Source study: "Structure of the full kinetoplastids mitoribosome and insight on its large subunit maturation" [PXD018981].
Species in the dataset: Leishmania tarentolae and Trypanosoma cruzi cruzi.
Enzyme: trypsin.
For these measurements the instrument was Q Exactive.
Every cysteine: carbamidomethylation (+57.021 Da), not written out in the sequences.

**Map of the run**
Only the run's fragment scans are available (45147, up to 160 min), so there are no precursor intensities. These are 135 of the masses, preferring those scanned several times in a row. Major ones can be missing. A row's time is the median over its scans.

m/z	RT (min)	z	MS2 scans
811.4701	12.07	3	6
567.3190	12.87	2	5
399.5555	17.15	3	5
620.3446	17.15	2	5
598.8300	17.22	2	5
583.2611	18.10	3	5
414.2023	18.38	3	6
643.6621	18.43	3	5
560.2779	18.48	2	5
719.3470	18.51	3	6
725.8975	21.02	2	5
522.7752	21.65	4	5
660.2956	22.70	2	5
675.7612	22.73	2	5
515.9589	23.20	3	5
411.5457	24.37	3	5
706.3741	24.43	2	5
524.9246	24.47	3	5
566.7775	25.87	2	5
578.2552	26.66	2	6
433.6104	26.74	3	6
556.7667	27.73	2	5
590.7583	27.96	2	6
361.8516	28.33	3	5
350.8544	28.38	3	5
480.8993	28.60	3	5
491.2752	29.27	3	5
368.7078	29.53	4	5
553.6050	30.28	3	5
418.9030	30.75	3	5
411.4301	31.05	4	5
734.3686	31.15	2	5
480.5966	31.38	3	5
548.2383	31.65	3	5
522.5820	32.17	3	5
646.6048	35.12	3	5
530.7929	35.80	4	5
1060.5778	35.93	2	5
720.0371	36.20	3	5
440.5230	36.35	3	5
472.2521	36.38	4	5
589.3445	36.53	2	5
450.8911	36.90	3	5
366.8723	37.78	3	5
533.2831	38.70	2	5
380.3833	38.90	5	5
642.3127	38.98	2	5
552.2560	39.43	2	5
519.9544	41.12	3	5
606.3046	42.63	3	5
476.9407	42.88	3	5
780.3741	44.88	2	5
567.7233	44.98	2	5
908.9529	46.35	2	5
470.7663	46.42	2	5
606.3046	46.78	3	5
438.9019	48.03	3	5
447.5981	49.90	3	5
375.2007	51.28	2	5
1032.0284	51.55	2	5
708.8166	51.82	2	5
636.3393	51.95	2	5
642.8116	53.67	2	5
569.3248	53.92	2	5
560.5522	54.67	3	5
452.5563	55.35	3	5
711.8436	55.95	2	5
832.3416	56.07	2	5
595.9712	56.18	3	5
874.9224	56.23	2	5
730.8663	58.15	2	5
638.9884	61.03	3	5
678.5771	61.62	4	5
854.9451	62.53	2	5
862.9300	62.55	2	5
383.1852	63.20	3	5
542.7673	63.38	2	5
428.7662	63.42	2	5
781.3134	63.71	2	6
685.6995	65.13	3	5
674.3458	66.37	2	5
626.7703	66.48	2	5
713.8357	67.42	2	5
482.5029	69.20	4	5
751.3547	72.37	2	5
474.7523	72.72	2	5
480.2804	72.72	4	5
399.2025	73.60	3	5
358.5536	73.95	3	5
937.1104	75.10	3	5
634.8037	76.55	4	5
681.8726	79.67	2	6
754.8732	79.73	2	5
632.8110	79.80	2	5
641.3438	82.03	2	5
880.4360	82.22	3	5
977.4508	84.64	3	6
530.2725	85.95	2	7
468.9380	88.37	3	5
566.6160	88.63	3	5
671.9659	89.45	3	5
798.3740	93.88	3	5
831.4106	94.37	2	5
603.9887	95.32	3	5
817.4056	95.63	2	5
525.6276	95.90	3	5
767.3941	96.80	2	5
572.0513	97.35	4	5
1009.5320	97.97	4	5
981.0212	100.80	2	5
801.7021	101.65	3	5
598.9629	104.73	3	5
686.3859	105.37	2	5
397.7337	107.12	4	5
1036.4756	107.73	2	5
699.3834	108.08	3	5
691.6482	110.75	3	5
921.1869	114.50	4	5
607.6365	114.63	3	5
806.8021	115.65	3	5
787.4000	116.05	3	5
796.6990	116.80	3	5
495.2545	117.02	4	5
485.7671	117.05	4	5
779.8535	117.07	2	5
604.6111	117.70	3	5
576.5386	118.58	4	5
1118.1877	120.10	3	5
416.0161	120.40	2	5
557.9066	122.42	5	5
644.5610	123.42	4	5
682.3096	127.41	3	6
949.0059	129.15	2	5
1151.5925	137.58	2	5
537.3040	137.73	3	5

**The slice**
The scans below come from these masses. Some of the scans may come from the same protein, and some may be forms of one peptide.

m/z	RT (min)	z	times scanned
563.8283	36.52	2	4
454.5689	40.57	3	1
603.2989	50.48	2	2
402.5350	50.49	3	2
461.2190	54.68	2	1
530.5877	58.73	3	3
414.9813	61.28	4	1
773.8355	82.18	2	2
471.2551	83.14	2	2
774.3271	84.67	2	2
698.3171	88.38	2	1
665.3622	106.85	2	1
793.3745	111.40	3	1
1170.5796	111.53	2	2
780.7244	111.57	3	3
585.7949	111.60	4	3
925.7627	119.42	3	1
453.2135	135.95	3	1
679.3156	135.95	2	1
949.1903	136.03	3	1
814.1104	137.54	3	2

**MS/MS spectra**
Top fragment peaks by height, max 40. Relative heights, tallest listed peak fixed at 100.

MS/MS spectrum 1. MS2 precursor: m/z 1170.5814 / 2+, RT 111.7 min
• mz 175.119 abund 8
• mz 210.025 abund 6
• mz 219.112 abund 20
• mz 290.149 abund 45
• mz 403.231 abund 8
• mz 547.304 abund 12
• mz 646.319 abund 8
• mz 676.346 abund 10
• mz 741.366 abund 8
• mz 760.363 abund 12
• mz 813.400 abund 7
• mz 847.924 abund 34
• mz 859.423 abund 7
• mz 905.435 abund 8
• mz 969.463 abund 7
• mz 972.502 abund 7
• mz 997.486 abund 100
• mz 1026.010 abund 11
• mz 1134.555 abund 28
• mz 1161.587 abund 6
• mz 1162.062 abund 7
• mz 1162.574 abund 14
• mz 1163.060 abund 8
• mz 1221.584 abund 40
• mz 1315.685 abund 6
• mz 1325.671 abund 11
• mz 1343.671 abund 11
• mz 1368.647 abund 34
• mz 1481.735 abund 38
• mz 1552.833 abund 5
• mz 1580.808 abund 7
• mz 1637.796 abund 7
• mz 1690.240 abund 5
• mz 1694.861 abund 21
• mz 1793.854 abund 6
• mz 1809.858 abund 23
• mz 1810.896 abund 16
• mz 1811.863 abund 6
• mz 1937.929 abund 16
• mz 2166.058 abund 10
Peptide: AFALQDGGVLFSHPSHEQIMR - 0.99
Peak labels:
y1: 175.12
b2: 219.11
b3: 290.15
b4: 403.23
y4: 547.30
b6: 646.32
y5: 676.35
y12²⁺: 741.37
b8: 760.36
y6: 813.40
y15²⁺: 847.92
b9: 859.42
y16²⁺: 905.44
y17²⁺: 969.46
b10: 972.50
y8: 997.49
y18²⁺: 1026.01
y9: 1134.56
prec-H2O²⁺: 1161.59
prec-NH3²⁺: 1162.06
prec-NH3²⁺ isotope: 1162.57
y10: 1221.58
a13: 1315.69
b13-H2O: 1325.67
b13: 1343.67
y11: 1368.65
y12: 1481.74
y13: 1580.81
y14: 1637.80
y15: 1694.86
b17: 1793.85
y16: 1809.86
y17: 1937.93
b20: 2166.06

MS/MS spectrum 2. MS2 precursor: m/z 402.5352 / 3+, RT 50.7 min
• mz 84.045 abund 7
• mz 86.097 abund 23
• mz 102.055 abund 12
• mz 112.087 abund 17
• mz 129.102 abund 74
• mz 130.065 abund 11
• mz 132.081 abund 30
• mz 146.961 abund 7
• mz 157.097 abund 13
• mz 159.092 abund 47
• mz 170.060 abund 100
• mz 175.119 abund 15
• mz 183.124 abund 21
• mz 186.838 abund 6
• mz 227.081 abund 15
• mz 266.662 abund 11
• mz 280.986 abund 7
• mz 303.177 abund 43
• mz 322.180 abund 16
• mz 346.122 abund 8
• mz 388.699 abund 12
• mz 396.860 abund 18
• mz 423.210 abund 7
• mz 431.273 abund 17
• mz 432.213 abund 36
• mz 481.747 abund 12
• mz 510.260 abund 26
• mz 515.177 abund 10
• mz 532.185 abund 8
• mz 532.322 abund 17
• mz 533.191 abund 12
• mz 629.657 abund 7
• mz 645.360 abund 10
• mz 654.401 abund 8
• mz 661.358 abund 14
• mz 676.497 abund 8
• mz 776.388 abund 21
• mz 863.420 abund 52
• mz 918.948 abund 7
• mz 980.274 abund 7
Peptide: WGVSDETKGAR - 0.99
Peak labels:
Imm-E-H2O: 84.05
Imm-E: 102.06
Imm-R-NH3: 112.09
int. GV-CO: 129.10
int. GV: 157.10
Imm-W: 159.09
y1: 175.12
y5²⁺: 266.66
y3: 303.18
y6-H2O²⁺: 322.18
int. DET: 346.12
y7²⁺: 388.70
prec-NH3³⁺: 396.86
y8-H2O²⁺: 423.21
y4: 431.27
y8²⁺: 432.21
y9²⁺: 481.75
y10²⁺: 510.26
y5: 532.32
y6: 661.36
y7: 776.39
y8: 863.42

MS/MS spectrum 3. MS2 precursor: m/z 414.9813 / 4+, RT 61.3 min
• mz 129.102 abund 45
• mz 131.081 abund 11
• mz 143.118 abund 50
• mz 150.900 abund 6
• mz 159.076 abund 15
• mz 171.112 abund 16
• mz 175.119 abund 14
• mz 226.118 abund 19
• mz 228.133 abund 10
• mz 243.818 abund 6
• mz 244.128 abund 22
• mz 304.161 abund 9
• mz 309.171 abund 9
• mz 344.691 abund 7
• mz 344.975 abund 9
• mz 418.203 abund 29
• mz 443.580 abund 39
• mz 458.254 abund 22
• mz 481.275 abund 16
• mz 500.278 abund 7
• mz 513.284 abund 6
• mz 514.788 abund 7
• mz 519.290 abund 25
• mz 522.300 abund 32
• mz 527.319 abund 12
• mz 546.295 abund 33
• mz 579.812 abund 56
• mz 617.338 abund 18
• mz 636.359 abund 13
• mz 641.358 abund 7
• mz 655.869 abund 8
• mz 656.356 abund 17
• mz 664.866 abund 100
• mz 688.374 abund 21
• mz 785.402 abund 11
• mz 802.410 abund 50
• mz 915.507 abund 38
Peptide: FLDRPILNLAAEER - 0.75
Peak labels:
y1: 175.12
y2: 304.16
y6²⁺: 344.69
y8²⁺: 458.25
y9²⁺: 514.79
y11²⁺: 641.36
y6: 688.37
y7: 802.41
y8: 915.51

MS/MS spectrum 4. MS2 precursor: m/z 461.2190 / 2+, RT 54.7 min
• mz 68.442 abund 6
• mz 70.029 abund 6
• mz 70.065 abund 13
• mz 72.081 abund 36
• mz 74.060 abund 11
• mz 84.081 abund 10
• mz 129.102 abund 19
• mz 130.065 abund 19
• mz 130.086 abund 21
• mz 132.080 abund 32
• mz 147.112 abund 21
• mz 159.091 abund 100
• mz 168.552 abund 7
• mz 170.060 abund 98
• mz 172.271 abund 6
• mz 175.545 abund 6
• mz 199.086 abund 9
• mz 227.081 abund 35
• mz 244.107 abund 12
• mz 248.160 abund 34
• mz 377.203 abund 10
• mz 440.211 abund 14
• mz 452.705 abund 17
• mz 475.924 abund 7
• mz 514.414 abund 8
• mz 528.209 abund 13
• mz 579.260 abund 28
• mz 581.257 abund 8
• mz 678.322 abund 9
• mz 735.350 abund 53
Relative to scan 2, the neutral mass is about 284.16 Da lighter. Moved by the same mass: scan 2's y4 to 147.11 (y1 here), y5 to 248.16 (y2 here), y6 to 377.20 (y3 here), y8 to 579.26 (y5 here).
Peptide: WGVSDETK - 0.99
Peak labels:
Imm-V: 72.08
Imm-T: 74.06
Imm-K-NH3: 84.08
y1-H2O: 129.10
y1-NH3: 130.09
y1: 147.11
Imm-W: 159.09
b2: 244.11
y2: 248.16
y3: 377.20
prec-NH3²⁺: 452.71
y5: 579.26
y6: 678.32
y7: 735.35

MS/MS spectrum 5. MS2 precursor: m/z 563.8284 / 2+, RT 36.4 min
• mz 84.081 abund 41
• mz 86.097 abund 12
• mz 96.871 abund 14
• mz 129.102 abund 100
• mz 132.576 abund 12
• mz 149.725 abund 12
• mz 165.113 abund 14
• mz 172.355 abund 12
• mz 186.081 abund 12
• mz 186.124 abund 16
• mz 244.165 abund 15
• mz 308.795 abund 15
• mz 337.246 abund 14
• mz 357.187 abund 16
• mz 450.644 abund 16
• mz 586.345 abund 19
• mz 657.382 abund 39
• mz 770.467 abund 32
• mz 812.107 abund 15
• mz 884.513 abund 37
Peptide: GGKNLAWRPK - 0.99
Peak labels:
Imm-K-NH3: 84.08
Imm-L/I: 86.10
y1-H2O: 129.10
y2: 244.17
b4: 357.19
y4: 586.35
y5: 657.38
y6: 770.47
y7: 884.51

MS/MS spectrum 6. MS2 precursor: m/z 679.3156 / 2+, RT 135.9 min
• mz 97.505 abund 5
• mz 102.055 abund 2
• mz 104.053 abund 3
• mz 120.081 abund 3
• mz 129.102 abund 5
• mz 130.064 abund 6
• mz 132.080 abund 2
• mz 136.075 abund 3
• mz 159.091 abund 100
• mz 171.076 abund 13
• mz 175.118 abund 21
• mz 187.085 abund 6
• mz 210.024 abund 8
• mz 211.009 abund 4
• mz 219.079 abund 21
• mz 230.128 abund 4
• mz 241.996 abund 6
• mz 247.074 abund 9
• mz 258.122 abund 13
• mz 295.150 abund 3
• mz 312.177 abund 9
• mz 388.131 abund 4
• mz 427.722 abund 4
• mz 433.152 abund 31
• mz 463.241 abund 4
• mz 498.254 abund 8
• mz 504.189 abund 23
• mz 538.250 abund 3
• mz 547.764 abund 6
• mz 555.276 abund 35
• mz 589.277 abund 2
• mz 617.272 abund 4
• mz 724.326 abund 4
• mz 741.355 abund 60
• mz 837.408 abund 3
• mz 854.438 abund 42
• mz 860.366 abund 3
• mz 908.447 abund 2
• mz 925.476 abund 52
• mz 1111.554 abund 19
Peptide: DMWAIWGWHR - 0.50 / DMWALWGWHR - 0.50
Peak labels for the leading candidate:
Imm-M: 104.05
Imm-W: 159.09
y1: 175.12
a2: 219.08
int. WA-CO: 230.13
b2: 247.07
int. WA: 258.12
y2-NH3: 295.15
y2: 312.18
y6²⁺: 427.72
b3: 433.15
y7²⁺: 463.24
y3: 498.25
b4: 504.19
y4-NH3: 538.25
y8-NH3²⁺: 547.76
y4: 555.28
a5: 589.28
b5: 617.27
y5-NH3: 724.33
y5: 741.36
y6-NH3: 837.41
y6: 854.44
b7: 860.37
y7-NH3: 908.45
y7: 925.48
y8: 1111.55

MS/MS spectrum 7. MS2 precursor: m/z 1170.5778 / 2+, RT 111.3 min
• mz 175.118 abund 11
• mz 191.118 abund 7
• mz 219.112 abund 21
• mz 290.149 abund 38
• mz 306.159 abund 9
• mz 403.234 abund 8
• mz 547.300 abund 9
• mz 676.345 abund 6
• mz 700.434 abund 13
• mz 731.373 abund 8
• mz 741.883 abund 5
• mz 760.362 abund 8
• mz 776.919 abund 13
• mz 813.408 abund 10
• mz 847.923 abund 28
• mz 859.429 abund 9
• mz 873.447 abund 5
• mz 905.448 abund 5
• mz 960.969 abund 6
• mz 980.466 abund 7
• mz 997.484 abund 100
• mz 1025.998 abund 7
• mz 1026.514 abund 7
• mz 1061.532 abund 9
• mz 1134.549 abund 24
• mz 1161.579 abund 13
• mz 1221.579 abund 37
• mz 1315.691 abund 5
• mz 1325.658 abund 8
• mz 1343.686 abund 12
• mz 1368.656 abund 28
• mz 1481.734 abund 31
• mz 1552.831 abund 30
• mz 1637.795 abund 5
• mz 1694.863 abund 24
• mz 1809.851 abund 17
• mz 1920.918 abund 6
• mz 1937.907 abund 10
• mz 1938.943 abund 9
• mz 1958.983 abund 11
Same precursor as scan 1 and at about the same time. Shared peaks include scan 1's y12, y14, y15, y15²⁺, y16, y16²⁺, y17 and y18²⁺.
Peptide: AFALQDGGVLFSHPSHEQIMR - 0.99
Peak labels:
y1: 175.12
a2: 191.12
b2: 219.11
b3: 290.15
y2: 306.16
b4: 403.23
y4: 547.30
y5: 676.35
b8: 760.36
y6: 813.41
y15²⁺: 847.92
b9: 859.43
y16²⁺: 905.45
y17-NH3²⁺: 960.97
y8-NH3: 980.47
y8: 997.48
y18²⁺: 1026.00
y19²⁺: 1061.53
y9: 1134.55
prec-H2O²⁺: 1161.58
y10: 1221.58
b13-H2O: 1325.66
b13: 1343.69
y11: 1368.66
y12: 1481.73
y14: 1637.80
y15: 1694.86
y16: 1809.85
y17-NH3: 1920.92
y17: 1937.91

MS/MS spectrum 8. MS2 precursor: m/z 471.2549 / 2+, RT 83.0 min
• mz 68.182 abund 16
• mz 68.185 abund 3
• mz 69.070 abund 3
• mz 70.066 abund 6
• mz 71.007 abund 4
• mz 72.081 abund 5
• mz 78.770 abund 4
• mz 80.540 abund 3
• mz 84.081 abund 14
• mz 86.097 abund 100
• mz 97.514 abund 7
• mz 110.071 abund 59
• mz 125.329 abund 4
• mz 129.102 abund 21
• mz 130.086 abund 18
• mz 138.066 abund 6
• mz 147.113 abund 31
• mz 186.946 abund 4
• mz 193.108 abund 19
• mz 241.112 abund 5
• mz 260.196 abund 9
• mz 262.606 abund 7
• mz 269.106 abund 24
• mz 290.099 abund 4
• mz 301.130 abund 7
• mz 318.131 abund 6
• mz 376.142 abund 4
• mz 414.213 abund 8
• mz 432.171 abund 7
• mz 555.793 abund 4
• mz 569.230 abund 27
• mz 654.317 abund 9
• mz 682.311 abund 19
Peptide: HMWNLIK - 0.90
Peak labels:
Imm-K-NH3: 84.08
Imm-L/I: 86.10
Imm-H: 110.07
y1-H2O: 129.10
y1-NH3: 130.09
y1: 147.11
a2: 241.11
y2: 260.20
b2: 269.11
int. WN: 301.13
int. WNL: 414.21
int. MWN: 432.17
b4: 569.23
a5: 654.32
b5: 682.31

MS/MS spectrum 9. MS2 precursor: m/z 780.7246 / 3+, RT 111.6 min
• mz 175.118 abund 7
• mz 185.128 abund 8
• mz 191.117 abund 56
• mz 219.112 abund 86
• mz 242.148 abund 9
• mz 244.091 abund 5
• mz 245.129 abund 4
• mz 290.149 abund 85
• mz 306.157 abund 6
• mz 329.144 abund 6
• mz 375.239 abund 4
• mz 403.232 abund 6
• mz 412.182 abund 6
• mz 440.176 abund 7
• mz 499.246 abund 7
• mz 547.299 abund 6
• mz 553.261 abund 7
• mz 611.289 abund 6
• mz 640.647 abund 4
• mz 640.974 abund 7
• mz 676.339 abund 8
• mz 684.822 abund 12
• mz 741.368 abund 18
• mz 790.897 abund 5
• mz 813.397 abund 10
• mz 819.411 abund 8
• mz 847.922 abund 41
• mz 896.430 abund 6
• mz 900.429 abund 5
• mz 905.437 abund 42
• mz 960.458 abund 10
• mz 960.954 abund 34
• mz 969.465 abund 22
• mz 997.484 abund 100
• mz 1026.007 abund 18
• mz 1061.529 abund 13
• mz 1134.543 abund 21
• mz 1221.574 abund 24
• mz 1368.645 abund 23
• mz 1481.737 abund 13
Same neutral mass as scan 1, at another charge and at about the same time. Shared peaks include scan 1's y10, y11, y12, y12²⁺, y15²⁺, y16²⁺, y17²⁺ and y18²⁺.
Peptide: AFALQDGGVLFSHPSHEQIMR - 0.99
Peak labels:
y1: 175.12
int. AL: 185.13
a2: 191.12
b2: 219.11
int. LQ: 242.15
int. QD: 244.09
int. IM: 245.13
b3: 290.15
y2: 306.16
int. DGGV: 329.14
a4: 375.24
b4: 403.23
y8²⁺: 499.25
y4: 547.30
y10²⁺: 611.29
y5: 676.34
y11²⁺: 684.82
y12²⁺: 741.37
y13²⁺: 790.90
y6: 813.40
y14²⁺: 819.41
y15²⁺: 847.92
y16-H2O²⁺: 896.43
y7: 900.43
y16²⁺: 905.44
y17-H2O²⁺: 960.46
y17-NH3²⁺: 960.95
y17²⁺: 969.47
y8: 997.48
y18²⁺: 1026.01
y19²⁺: 1061.53
y9: 1134.54
y10: 1221.57
y11: 1368.65
y12: 1481.74

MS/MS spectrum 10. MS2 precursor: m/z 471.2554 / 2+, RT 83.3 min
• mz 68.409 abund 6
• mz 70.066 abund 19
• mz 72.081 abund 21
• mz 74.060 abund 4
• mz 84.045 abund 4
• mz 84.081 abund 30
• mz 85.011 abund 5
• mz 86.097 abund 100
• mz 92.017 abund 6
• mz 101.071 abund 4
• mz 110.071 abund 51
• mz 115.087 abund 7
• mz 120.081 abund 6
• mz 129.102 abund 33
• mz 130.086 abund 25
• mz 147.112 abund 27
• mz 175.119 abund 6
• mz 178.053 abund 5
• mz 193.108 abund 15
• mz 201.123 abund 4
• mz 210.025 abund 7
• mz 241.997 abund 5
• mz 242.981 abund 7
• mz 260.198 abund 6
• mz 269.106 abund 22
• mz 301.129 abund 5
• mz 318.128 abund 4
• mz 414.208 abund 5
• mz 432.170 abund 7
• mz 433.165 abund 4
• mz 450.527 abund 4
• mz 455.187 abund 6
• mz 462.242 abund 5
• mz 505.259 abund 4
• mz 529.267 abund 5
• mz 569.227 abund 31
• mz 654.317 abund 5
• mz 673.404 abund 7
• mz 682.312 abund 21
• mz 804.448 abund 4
Same precursor as scan 8 and at about the same time. The peaks in common include that scan's b2, b4, b5, y1 and y2.
Peptide: HMWNLIK - 0.99
Peak labels:
Imm-K-NH3: 84.08
Imm-L/I: 86.10
Imm-H: 110.07
y1-H2O: 129.10
y1-NH3: 130.09
y1: 147.11
y2: 260.20
b2: 269.11
int. WN: 301.13
int. MW: 318.13
int. MWN: 432.17
b3: 455.19
prec-H2O²⁺: 462.24
b4: 569.23
a5: 654.32
y5: 673.40
b5: 682.31
y6: 804.45

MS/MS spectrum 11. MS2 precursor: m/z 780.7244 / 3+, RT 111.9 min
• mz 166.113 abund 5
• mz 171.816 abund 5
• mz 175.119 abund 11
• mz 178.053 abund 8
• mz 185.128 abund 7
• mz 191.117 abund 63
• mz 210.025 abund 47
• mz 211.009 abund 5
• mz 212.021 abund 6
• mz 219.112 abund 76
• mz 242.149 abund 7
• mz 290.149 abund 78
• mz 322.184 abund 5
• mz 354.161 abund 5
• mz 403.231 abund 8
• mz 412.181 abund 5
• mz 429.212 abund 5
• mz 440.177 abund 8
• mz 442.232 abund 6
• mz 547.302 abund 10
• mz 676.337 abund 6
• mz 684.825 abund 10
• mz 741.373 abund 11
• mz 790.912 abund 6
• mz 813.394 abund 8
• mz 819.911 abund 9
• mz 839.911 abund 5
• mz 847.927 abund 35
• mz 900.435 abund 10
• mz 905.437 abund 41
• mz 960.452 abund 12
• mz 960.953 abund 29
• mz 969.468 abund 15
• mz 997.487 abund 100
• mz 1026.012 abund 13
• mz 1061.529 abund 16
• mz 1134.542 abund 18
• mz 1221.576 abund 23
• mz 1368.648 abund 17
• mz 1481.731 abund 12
The same precursor as scan 9 and at about the same time. Recurring here: that scan's y12, y12²⁺, y13²⁺, y15²⁺, y16²⁺, y17²⁺, y18²⁺ and y19²⁺.
Peptide: AFALQDGGVLFSHPSHEQIMR - 0.99
Peak labels:
y1: 175.12
int. AL: 185.13
a2: 191.12
b2: 219.11
int. LQ: 242.15
b3: 290.15
b4: 403.23
y4: 547.30
y5: 676.34
y11²⁺: 684.83
y12²⁺: 741.37
y13²⁺: 790.91
y6: 813.39
y15²⁺: 847.93
y7: 900.44
y16²⁺: 905.44
y17-H2O²⁺: 960.45
y17-NH3²⁺: 960.95
y17²⁺: 969.47
y8: 997.49
y18²⁺: 1026.01
y19²⁺: 1061.53
y9: 1134.54
y10: 1221.58
y11: 1368.65
y12: 1481.73

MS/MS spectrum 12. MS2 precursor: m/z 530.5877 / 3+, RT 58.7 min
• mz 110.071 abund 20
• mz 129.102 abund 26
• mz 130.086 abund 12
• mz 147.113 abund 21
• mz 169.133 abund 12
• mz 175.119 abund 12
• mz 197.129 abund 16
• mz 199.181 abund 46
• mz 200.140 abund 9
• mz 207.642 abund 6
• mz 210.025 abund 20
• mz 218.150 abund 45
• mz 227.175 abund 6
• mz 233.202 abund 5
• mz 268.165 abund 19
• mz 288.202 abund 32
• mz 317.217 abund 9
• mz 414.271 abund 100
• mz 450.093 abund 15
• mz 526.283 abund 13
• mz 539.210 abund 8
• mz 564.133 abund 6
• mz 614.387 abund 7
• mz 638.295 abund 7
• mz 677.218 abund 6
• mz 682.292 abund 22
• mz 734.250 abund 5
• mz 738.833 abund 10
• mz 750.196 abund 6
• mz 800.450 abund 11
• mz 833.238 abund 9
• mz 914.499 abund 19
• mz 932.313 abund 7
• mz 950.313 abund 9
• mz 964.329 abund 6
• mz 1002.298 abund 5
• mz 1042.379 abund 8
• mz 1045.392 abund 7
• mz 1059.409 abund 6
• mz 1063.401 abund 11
Peptide: none found

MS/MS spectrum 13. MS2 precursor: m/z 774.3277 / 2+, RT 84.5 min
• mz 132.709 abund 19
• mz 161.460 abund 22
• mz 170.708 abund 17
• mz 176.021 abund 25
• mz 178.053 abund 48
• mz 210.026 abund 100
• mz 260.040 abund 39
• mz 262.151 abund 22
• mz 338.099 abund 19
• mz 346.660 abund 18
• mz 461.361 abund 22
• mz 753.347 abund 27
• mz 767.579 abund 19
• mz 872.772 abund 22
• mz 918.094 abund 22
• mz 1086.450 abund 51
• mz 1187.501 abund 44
Peptide: ATGMTSMDNYVN[Deamidated]SR - 0.60 / ATGMTSMDN[Deamidated]YVNSR - 0.25
Peak labels for the leading candidate:
y2: 262.15
y6: 753.35
y9: 1086.45
y10: 1187.50

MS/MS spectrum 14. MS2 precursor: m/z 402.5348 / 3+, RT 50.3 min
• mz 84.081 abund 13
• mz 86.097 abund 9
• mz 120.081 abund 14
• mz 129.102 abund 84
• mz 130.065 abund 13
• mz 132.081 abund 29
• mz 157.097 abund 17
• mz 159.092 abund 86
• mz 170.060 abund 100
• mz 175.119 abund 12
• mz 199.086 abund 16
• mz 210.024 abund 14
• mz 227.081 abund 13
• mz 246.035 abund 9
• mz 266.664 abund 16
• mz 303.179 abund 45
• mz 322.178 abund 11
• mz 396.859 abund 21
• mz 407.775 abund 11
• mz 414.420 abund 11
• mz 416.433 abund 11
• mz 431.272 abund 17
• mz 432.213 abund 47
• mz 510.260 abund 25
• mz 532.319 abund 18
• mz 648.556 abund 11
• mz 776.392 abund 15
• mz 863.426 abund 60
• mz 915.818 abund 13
Same precursor as scan 2 and at about the same time. Recurring here: that scan's y3, y4, y5, y5²⁺, y7, y8, y8²⁺ and y10²⁺.
Peptide: WGVSDETKGAR - 0.99
Peak labels:
Imm-K-NH3: 84.08
int. GV-CO: 129.10
int. GV: 157.10
Imm-W: 159.09
y1: 175.12
y5²⁺: 266.66
y3: 303.18
y6-H2O²⁺: 322.18
prec-NH3³⁺: 396.86
y4: 431.27
y8²⁺: 432.21
y10²⁺: 510.26
y5: 532.32
y7: 776.39
y8: 863.43

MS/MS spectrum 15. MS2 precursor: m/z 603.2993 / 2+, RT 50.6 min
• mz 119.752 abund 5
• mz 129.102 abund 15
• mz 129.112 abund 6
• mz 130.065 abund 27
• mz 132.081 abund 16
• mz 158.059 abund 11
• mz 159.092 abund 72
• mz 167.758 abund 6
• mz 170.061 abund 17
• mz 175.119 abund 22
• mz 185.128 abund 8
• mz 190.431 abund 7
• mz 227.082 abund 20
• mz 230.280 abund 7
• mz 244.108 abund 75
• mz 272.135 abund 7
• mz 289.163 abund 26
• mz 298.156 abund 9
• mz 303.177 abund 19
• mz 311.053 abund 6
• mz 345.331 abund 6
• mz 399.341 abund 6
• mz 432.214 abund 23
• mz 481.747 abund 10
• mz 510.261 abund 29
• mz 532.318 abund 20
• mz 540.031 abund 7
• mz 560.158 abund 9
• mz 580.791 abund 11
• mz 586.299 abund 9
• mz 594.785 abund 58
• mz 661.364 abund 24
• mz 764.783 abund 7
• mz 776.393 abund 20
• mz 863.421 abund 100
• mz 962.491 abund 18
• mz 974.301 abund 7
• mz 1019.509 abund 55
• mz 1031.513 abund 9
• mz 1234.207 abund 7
The same neutral mass as scan 2, at another charge and at about the same time. Shared peaks include that scan's y3, y5, y6, y7, y8, y8²⁺, y9²⁺ and y10²⁺.
Peptide: WGVSDETKGAR - 0.99
Peak labels:
Imm-R: 129.11
Imm-W: 159.09
y1: 175.12
b2: 244.11
y3: 303.18
y8²⁺: 432.21
y9²⁺: 481.75
y10²⁺: 510.26
y5: 532.32
prec-NH3²⁺: 594.79
y6: 661.36
y7: 776.39
y8: 863.42
y9: 962.49
y10: 1019.51

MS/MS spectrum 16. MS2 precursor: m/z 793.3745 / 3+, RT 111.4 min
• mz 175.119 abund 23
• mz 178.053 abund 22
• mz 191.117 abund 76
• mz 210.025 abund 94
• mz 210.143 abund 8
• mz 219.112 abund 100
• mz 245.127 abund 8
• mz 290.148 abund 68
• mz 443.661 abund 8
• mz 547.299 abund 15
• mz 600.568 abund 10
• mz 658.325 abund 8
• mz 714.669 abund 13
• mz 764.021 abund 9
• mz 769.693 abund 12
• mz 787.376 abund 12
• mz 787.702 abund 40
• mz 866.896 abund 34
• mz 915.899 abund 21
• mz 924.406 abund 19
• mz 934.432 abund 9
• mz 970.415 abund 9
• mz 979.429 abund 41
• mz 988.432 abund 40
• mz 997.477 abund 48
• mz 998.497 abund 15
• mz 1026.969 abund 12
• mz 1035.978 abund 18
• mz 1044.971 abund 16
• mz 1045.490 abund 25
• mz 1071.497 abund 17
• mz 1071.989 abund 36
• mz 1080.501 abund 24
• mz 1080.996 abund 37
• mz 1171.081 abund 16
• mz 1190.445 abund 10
Peptide: AFALQDGGVLFSHPSHEQIMR + a potassium ion in place of a proton (+37.956 Da) (site open) - 0.40
Peak labels:
y1: 175.12
a2: 191.12
b2: 219.11
b3: 290.15
y4: 547.30
y5-H2O: 658.33
y20³⁺: 769.69
prec-H2O³⁺: 787.38
prec-NH3³⁺: 787.70
y16-NH3²⁺: 915.90
y16²⁺: 924.41
y17-H2O²⁺: 979.43
y17²⁺: 988.43
y8: 997.48
y18-H2O²⁺: 1035.98
y18²⁺: 1044.97
y19-H2O²⁺: 1071.50
y19-NH3²⁺: 1071.99
y19²⁺: 1080.50
y19²⁺ isotope: 1081.00

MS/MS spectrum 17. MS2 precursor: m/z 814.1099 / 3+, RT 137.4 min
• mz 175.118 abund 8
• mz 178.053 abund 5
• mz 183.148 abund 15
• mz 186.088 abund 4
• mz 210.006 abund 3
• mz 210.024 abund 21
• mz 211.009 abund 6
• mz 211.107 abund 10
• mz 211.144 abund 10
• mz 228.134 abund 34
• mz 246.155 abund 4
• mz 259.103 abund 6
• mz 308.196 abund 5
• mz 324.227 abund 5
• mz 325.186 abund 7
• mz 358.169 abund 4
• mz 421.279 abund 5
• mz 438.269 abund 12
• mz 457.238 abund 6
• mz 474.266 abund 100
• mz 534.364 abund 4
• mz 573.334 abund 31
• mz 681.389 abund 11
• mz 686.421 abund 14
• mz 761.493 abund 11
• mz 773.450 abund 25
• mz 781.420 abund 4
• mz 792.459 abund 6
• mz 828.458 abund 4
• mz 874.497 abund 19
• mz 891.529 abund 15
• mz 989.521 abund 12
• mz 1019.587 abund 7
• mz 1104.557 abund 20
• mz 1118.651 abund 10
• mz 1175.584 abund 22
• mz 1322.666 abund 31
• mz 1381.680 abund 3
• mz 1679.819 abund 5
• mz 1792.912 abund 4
Peptide: VQPLPLLSGNVFADDTSLVPTTR - 0.99
Peak labels:
y1: 175.12
int. PL-CO: 183.15
b2-NH3: 211.11
int. PL: 211.14
b2: 228.13
int. SGN: 259.10
int. PLP: 308.20
int. LPL: 324.23
b3: 325.19
int. SGNV: 358.17
int. PLPL: 421.28
b4: 438.27
y4-NH3: 457.24
y4: 474.27
int. PLPLL: 534.36
y5: 573.33
y6: 686.42
b7: 761.49
y7: 773.45
y8: 874.50
y9: 989.52
b10: 1019.59
y10: 1104.56
b11: 1118.65
y11: 1175.58
y12: 1322.67
y16: 1679.82
y17: 1792.91

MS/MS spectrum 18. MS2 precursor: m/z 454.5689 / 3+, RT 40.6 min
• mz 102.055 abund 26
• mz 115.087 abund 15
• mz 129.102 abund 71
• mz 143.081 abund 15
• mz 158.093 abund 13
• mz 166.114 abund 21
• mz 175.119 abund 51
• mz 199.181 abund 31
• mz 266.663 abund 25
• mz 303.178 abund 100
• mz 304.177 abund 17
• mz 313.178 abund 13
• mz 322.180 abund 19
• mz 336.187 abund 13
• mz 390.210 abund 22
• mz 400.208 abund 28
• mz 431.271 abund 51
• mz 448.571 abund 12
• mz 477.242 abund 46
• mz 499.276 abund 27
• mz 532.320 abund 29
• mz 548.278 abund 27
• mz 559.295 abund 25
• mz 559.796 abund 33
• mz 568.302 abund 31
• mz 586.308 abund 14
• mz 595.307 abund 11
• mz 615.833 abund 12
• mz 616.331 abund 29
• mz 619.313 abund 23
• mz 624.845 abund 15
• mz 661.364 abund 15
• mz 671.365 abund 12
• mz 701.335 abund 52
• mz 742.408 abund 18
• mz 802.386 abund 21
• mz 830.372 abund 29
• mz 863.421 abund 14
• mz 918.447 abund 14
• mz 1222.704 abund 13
Relative to scan 15, this peptide measures about 156.10 Da heavier. Recurring here: that scan's y1, y3, y5, y6 and y8. Moved by the same mass: that scan's b2 to 400.21 (b3 here).
Peptide: RWGVSDETKGAR - 0.99
Peak labels:
Imm-E: 102.06
y1-NH3: 158.09
y1: 175.12
y5²⁺: 266.66
y3: 303.18
y6-H2O²⁺: 322.18
b3: 400.21
y4: 431.27
b4: 499.28
y5: 532.32
b5-H2O: 568.30
b5: 586.31
y6: 661.36
b6: 701.34
a7: 802.39
b7: 830.37
y8: 863.42

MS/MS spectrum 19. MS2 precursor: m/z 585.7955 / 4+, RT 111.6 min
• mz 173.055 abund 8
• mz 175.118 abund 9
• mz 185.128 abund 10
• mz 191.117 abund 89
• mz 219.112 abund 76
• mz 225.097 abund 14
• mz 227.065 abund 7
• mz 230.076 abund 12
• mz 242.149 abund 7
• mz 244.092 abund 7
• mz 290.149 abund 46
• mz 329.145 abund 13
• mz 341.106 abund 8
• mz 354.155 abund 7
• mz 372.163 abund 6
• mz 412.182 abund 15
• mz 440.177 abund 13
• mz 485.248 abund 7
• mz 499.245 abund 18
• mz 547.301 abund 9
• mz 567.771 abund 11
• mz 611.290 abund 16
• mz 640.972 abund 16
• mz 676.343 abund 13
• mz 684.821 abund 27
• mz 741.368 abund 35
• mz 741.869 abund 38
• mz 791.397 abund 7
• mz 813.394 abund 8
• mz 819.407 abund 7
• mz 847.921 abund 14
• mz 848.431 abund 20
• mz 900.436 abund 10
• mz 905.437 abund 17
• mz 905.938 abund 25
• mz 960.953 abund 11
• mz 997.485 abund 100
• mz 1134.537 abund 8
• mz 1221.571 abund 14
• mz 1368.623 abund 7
The same neutral mass as scan 9, at another charge and at about the same time. Shared peaks include scan 9's y10, y10²⁺, y11, y11²⁺, y12²⁺, y14²⁺, y15²⁺ and y16²⁺.
Peptide: AFALQDGGVLFSHPSHEQIMR - 0.99
Peak labels:
int. DG: 173.06
y1: 175.12
int. AL: 185.13
a2: 191.12
b2: 219.11
int. SH: 225.10
int. DGG: 230.08
int. LQ: 242.15
int. QD: 244.09
b3: 290.15
int. DGGV: 329.15
int. FSH-H2O: 354.16
int. FSH: 372.16
int. LFSH: 485.25
y8²⁺: 499.25
y4: 547.30
y9²⁺: 567.77
y10²⁺: 611.29
y5: 676.34
y11²⁺: 684.82
y12²⁺: 741.37
y12²⁺ isotope: 741.87
y6: 813.39
y14²⁺: 819.41
y15²⁺: 847.92
y15²⁺ isotope: 848.43
y7: 900.44
y16²⁺: 905.44
y16²⁺ isotope: 905.94
y17-NH3²⁺: 960.95
y8: 997.49
y9: 1134.54
y10: 1221.57
y11: 1368.62

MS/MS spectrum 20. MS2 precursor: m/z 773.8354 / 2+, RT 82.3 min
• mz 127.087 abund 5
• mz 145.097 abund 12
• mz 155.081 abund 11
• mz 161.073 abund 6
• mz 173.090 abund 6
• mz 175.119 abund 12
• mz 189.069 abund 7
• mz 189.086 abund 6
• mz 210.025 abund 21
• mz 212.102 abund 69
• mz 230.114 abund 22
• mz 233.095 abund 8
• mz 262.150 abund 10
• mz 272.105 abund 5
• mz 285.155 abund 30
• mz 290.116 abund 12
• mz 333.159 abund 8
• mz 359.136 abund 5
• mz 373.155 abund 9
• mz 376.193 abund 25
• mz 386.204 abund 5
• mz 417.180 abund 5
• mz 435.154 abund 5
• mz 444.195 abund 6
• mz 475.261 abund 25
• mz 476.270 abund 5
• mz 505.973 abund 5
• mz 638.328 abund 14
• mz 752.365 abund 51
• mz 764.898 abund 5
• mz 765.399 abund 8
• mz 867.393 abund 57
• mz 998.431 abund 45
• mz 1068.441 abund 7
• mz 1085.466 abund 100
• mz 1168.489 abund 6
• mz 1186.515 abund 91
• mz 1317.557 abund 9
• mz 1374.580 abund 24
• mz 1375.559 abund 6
Peptide: ATGMTSMDNYVNSR - 0.99
Peak labels:
a2: 145.10
b2-H2O: 155.08
int. GM-CO: 161.07
b2: 173.09
y1: 175.12
int. GM: 189.07
int. TS: 189.09
b3-H2O: 212.10
b3: 230.11
int. MT: 233.10
y2: 262.15
int. TGM-H2O: 272.11
int. TGM: 290.12
y3: 376.19
int. TSMD: 435.15
b5-H2O: 444.20
y4: 475.26
y5: 638.33
y6: 752.37
y7: 867.39
y8: 998.43
y9-NH3: 1068.44
y9: 1085.47
y10-H2O: 1168.49
y10: 1186.52
y11: 1317.56
y12: 1374.58

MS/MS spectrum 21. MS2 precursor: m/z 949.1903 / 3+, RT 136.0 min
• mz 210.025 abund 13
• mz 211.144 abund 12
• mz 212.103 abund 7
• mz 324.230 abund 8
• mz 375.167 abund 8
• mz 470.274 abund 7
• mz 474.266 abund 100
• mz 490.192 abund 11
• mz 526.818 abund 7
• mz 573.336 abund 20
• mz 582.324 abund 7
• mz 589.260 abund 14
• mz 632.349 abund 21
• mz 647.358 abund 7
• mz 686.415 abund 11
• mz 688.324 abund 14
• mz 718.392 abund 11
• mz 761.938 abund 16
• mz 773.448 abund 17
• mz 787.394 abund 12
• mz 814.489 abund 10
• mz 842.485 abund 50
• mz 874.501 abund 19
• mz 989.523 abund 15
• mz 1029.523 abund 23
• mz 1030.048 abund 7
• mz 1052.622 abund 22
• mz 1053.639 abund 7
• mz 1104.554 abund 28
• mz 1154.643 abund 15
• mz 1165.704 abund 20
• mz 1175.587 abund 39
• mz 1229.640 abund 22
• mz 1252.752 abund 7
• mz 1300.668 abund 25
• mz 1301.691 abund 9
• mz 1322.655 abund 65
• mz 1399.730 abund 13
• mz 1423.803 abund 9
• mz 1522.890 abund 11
Peptide: TFRVQPLPLLSGNVFADDTSLVPTTR at M+1 - 0.90
Peak labels:
int. PL: 211.14
int. LPL: 324.23
b8²⁺: 470.27
y4: 474.27
b9²⁺: 526.82
y5: 573.34
int. PLLSGN: 582.32
b5: 632.35
y6: 686.42
b14²⁺: 761.94
y7: 773.45
a7: 814.49
b7: 842.49
y8: 874.50
y9: 989.52
b9: 1052.62
y10: 1104.55
b10: 1165.70
y11: 1175.59
y12: 1322.66
b13: 1423.80

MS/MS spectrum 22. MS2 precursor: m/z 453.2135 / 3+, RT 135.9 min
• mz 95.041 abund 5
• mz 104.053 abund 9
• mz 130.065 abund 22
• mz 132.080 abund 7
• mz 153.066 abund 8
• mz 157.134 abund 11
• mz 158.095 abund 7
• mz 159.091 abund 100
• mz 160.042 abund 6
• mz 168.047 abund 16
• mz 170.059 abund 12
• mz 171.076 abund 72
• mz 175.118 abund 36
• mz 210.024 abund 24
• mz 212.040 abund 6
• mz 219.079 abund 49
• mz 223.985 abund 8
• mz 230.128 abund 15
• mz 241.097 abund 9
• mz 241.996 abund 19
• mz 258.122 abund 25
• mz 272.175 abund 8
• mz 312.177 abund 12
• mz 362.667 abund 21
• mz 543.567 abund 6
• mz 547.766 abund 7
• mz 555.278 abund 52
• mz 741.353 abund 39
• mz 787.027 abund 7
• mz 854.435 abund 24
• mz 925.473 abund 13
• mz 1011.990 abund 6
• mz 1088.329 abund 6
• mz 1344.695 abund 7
Peptide: DMWAIWGWHR - 0.50 / DMWALWGWHR - 0.50
Peak labels for the leading candidate:
Imm-M: 104.05
Imm-W: 159.09
y1: 175.12
a2: 219.08
int. WA-CO: 230.13
int. WA: 258.12
y2: 312.18
y5-NH3²⁺: 362.67
y8-NH3²⁺: 547.77
y4: 555.28
y5: 741.35
y6: 854.44
y7: 925.47

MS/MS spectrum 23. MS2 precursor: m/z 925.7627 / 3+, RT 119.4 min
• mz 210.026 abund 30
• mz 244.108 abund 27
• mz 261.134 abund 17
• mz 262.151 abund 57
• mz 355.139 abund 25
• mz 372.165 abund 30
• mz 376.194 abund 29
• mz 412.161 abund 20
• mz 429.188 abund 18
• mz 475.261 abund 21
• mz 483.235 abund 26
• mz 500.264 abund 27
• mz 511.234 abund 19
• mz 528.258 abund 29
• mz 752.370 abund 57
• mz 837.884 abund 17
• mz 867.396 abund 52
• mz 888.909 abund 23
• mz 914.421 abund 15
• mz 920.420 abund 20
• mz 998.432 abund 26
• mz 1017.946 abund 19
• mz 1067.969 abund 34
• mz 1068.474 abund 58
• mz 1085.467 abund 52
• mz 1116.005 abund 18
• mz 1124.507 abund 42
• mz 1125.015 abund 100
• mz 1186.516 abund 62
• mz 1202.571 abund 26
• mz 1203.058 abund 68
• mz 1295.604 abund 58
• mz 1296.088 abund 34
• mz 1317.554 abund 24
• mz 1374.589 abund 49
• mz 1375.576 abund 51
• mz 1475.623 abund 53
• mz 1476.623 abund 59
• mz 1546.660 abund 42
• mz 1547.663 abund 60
Compared with scan 20, this peptide measures about 1228.61 Da heavier. Shared peaks include that scan's y4, y6, y7, y8, y9, y10, y11 and y12.
Peptide: WGQGVLTEETKATGMTSMDNYVNSR - 0.99
Peak labels:
b2: 244.11
y2: 262.15
b3-NH3: 355.14
b3: 372.17
y3: 376.19
b4-NH3: 412.16
b4: 429.19
y4: 475.26
a5: 500.26
b5-NH3: 511.23
b5: 528.26
y6: 752.37
y15²⁺: 837.88
y7: 867.40
y8: 998.43
y19²⁺: 1067.97
y19²⁺ isotope: 1068.47
y9: 1085.47
y20-NH3²⁺: 1116.01
y20²⁺: 1124.51
y20²⁺ isotope: 1125.02
y10: 1186.52
y22²⁺: 1202.57
y11: 1317.55
y12: 1374.59
y13: 1475.62
y13 isotope: 1476.62
y14: 1546.66
y14 isotope: 1547.66

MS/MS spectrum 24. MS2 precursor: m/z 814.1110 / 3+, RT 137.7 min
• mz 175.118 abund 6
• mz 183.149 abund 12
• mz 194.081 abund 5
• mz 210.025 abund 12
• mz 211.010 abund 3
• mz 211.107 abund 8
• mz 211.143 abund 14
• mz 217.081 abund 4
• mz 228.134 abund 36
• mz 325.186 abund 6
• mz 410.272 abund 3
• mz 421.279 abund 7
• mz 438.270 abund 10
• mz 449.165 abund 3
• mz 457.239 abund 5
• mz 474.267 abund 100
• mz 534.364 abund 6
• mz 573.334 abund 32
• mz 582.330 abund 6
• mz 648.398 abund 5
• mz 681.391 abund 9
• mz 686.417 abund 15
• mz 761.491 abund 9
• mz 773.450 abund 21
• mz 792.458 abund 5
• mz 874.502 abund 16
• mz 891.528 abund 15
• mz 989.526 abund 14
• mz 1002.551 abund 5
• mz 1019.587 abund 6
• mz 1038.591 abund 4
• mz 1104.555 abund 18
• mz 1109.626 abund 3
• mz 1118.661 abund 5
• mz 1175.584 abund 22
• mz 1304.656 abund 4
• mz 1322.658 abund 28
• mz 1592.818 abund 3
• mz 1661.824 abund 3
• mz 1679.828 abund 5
The same precursor as scan 17 and at about the same time. Shared peaks include scan 17's y6, y7, y8, y9, y10, y11, y12 and y16.
Peptide: VQPLPLLSGNVFADDTSLVPTTR - 0.99
Peak labels:
y1: 175.12
int. PL-CO: 183.15
b2-NH3: 211.11
int. PL: 211.14
int. DT: 217.08
b2: 228.13
b3: 325.19
a4: 410.27
int. PLPL: 421.28
b4: 438.27
int. FADD: 449.17
y4-NH3: 457.24
y4: 474.27
int. PLPLL: 534.36
y5: 573.33
y6: 686.42
b7: 761.49
y7: 773.45
y8: 874.50
y9: 989.53
b10-NH3: 1002.55
b10: 1019.59
y10: 1104.56
b11: 1118.66
y11: 1175.58
y12-H2O: 1304.66
y12: 1322.66
y16-H2O: 1661.82
y16: 1679.83

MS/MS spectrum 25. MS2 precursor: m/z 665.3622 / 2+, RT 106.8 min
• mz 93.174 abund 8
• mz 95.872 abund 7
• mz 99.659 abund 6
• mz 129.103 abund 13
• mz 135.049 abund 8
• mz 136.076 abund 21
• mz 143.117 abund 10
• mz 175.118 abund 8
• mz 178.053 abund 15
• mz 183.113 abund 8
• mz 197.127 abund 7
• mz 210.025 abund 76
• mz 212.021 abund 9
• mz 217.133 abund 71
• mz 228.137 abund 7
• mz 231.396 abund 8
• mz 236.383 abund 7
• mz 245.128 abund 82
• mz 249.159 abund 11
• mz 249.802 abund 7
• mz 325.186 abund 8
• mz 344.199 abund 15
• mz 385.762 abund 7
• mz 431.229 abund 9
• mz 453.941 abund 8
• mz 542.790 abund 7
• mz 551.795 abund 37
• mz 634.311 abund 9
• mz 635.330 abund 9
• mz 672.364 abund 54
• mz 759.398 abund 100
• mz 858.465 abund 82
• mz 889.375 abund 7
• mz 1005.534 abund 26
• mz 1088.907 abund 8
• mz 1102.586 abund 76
Peptide: GAVPFVSPASLER - 0.99
Peak labels:
y1: 175.12
int. VP: 197.13
int. PF-CO: 217.13
b3: 228.14
int. PF: 245.13
b4: 325.19
int. PFVS: 431.23
y10-H2O²⁺: 542.79
y10²⁺: 551.80
y6: 672.36
y7: 759.40
y8: 858.47
y9: 1005.53
y10: 1102.59

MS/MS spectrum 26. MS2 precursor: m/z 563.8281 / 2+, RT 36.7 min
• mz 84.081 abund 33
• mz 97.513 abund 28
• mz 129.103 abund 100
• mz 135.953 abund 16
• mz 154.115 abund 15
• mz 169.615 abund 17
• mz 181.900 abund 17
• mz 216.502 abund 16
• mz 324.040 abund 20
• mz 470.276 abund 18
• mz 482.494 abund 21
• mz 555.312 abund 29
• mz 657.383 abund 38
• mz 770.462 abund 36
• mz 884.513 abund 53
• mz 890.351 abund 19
Same precursor as scan 5 and at about the same time. The peaks in common include that scan's y5, y6 and y7.
Peptide: GGKNLAWRPK - 0.90
Peak labels:
Imm-K-NH3: 84.08
y1-H2O: 129.10
b5: 470.28
prec-NH3²⁺: 555.31
y5: 657.38
y6: 770.46
y7: 884.51

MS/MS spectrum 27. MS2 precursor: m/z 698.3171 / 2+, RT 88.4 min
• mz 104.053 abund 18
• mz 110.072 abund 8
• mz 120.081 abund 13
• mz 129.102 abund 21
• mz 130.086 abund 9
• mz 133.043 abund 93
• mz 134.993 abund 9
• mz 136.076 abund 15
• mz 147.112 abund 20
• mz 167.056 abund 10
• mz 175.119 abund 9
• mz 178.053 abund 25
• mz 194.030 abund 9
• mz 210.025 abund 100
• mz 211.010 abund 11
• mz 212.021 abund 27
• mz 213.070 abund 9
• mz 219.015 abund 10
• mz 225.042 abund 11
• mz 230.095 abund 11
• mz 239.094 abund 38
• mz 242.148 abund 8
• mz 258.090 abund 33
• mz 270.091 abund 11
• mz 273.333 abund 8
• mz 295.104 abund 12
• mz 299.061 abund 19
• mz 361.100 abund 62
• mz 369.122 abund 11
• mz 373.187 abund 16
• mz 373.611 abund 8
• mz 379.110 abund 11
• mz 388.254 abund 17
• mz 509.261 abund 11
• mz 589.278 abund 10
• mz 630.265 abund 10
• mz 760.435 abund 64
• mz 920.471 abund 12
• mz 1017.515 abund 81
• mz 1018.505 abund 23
Peptide: MSCPCPFQLQK - 0.95
Peak labels:
Imm-M: 104.05
Imm-F: 120.08
y1-H2O: 129.10
y1-NH3: 130.09
Imm-C(cam): 133.04
y1: 147.11
b3-H2O: 361.10
int. PFQ: 373.19
b3: 379.11
y3: 388.25
y8²⁺: 509.26
y9²⁺: 589.28
int. PCPFQ: 630.27
y6: 760.44
y7: 920.47
y8: 1017.52

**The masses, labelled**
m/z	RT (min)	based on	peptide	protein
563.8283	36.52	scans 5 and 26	GGKNLAWRPK	Mitochondrial RNA binding complex 1 subunit (A0A640KLW5)
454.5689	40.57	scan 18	RWGVSDETKGAR	Uncharacterized protein (A0A2V2WQP1)
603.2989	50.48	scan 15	WGVSDETKGAR	Uncharacterized protein (A0A2V2WQP1)
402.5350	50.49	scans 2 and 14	WGVSDETKGAR	Uncharacterized protein (A0A2V2WQP1)
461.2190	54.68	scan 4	WGVSDETK	Uncharacterized protein (A0A2V2WQP1)
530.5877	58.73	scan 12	unlabelled	-
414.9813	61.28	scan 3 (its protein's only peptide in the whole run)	FLDRPILNLAAEER (uncertain)	IQ calmodulin-binding motif domain-containing protein (A0A7J6YI54), if the peptide is right (rests on one peptide)
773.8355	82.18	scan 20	ATGMTSMDNYVNSR	Uncharacterized protein (A0A2V2WQP1)
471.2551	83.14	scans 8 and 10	HMWNLIK	Uncharacterized protein (A0A2V2WQP1)
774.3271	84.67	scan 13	ATGMTSMDNYVN[Deamidated]SR (site uncertain)	Uncharacterized protein (A0A2V2WQP1)
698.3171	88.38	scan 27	MSCPCPFQLQK	Putative mitochondrial RNA binding complex 1 subunit (A0A2V2VWK8)
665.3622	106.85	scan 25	GAVPFVSPASLER	Putative mitochondrial RNA binding complex 1 subunit (A0A2V2VWK8)
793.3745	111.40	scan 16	AFALQDGGVLFSHPSHEQIMR + a potassium ion in place of a proton (+37.956 Da) (site open) (only a guess)	Uncharacterized protein (A0A2V2WQP1), if the peptide is right
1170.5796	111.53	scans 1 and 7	AFALQDGGVLFSHPSHEQIMR	Uncharacterized protein (A0A2V2WQP1)
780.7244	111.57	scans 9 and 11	AFALQDGGVLFSHPSHEQIMR	Uncharacterized protein (A0A2V2WQP1)
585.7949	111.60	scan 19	AFALQDGGVLFSHPSHEQIMR	Uncharacterized protein (A0A2V2WQP1)
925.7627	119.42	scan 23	WGQGVLTEETKATGMTSMDNYVNSR	Uncharacterized protein (A0A2V2WQP1)
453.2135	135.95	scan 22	DMWAIWGWHR (I or L uncertain)	Mitochondrial RNA binding complex 1 subunit (A0A640KLW5)
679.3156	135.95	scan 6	DMWAIWGWHR (I or L uncertain)	Mitochondrial RNA binding complex 1 subunit (A0A640KLW5)
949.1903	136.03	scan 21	TFRVQPLPLLSGNVFADDTSLVPTTR at M+1	Uncharacterized protein (A0A2V2WQP1)
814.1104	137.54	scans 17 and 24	VQPLPLLSGNVFADDTSLVPTTR	Uncharacterized protein (A0A2V2WQP1)

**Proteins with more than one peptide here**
- Scans 1, 2, 4, 7, 8, 9, 10, 11, 13, 14, 15, 17, 18, 19, 20, 21, 23 and 24: 9 peptides of Uncharacterized protein (C3747_85g215, A0A2V2WQP1, Trypanosoma cruzi). These scans cover residues 56-81, 89-134, 156-162 and 170-181 of its 189 residues. Scan 16 may belong here too.
- Scans 5, 6, 22 and 26: 2 peptides of Mitochondrial RNA binding complex 1 subunit (LtaPh_2119400, A0A640KLW5, Leishmania tarentolae). These scans cover residues 23-32 and 255-264 of its 340 residues.
- Scans 25 and 27: 2 peptides of Putative mitochondrial RNA binding complex 1 subunit (C4B63_11g93, A0A2V2VWK8, Trypanosoma cruzi). These scans cover residues 99-109 and 270-282 of its 662 residues.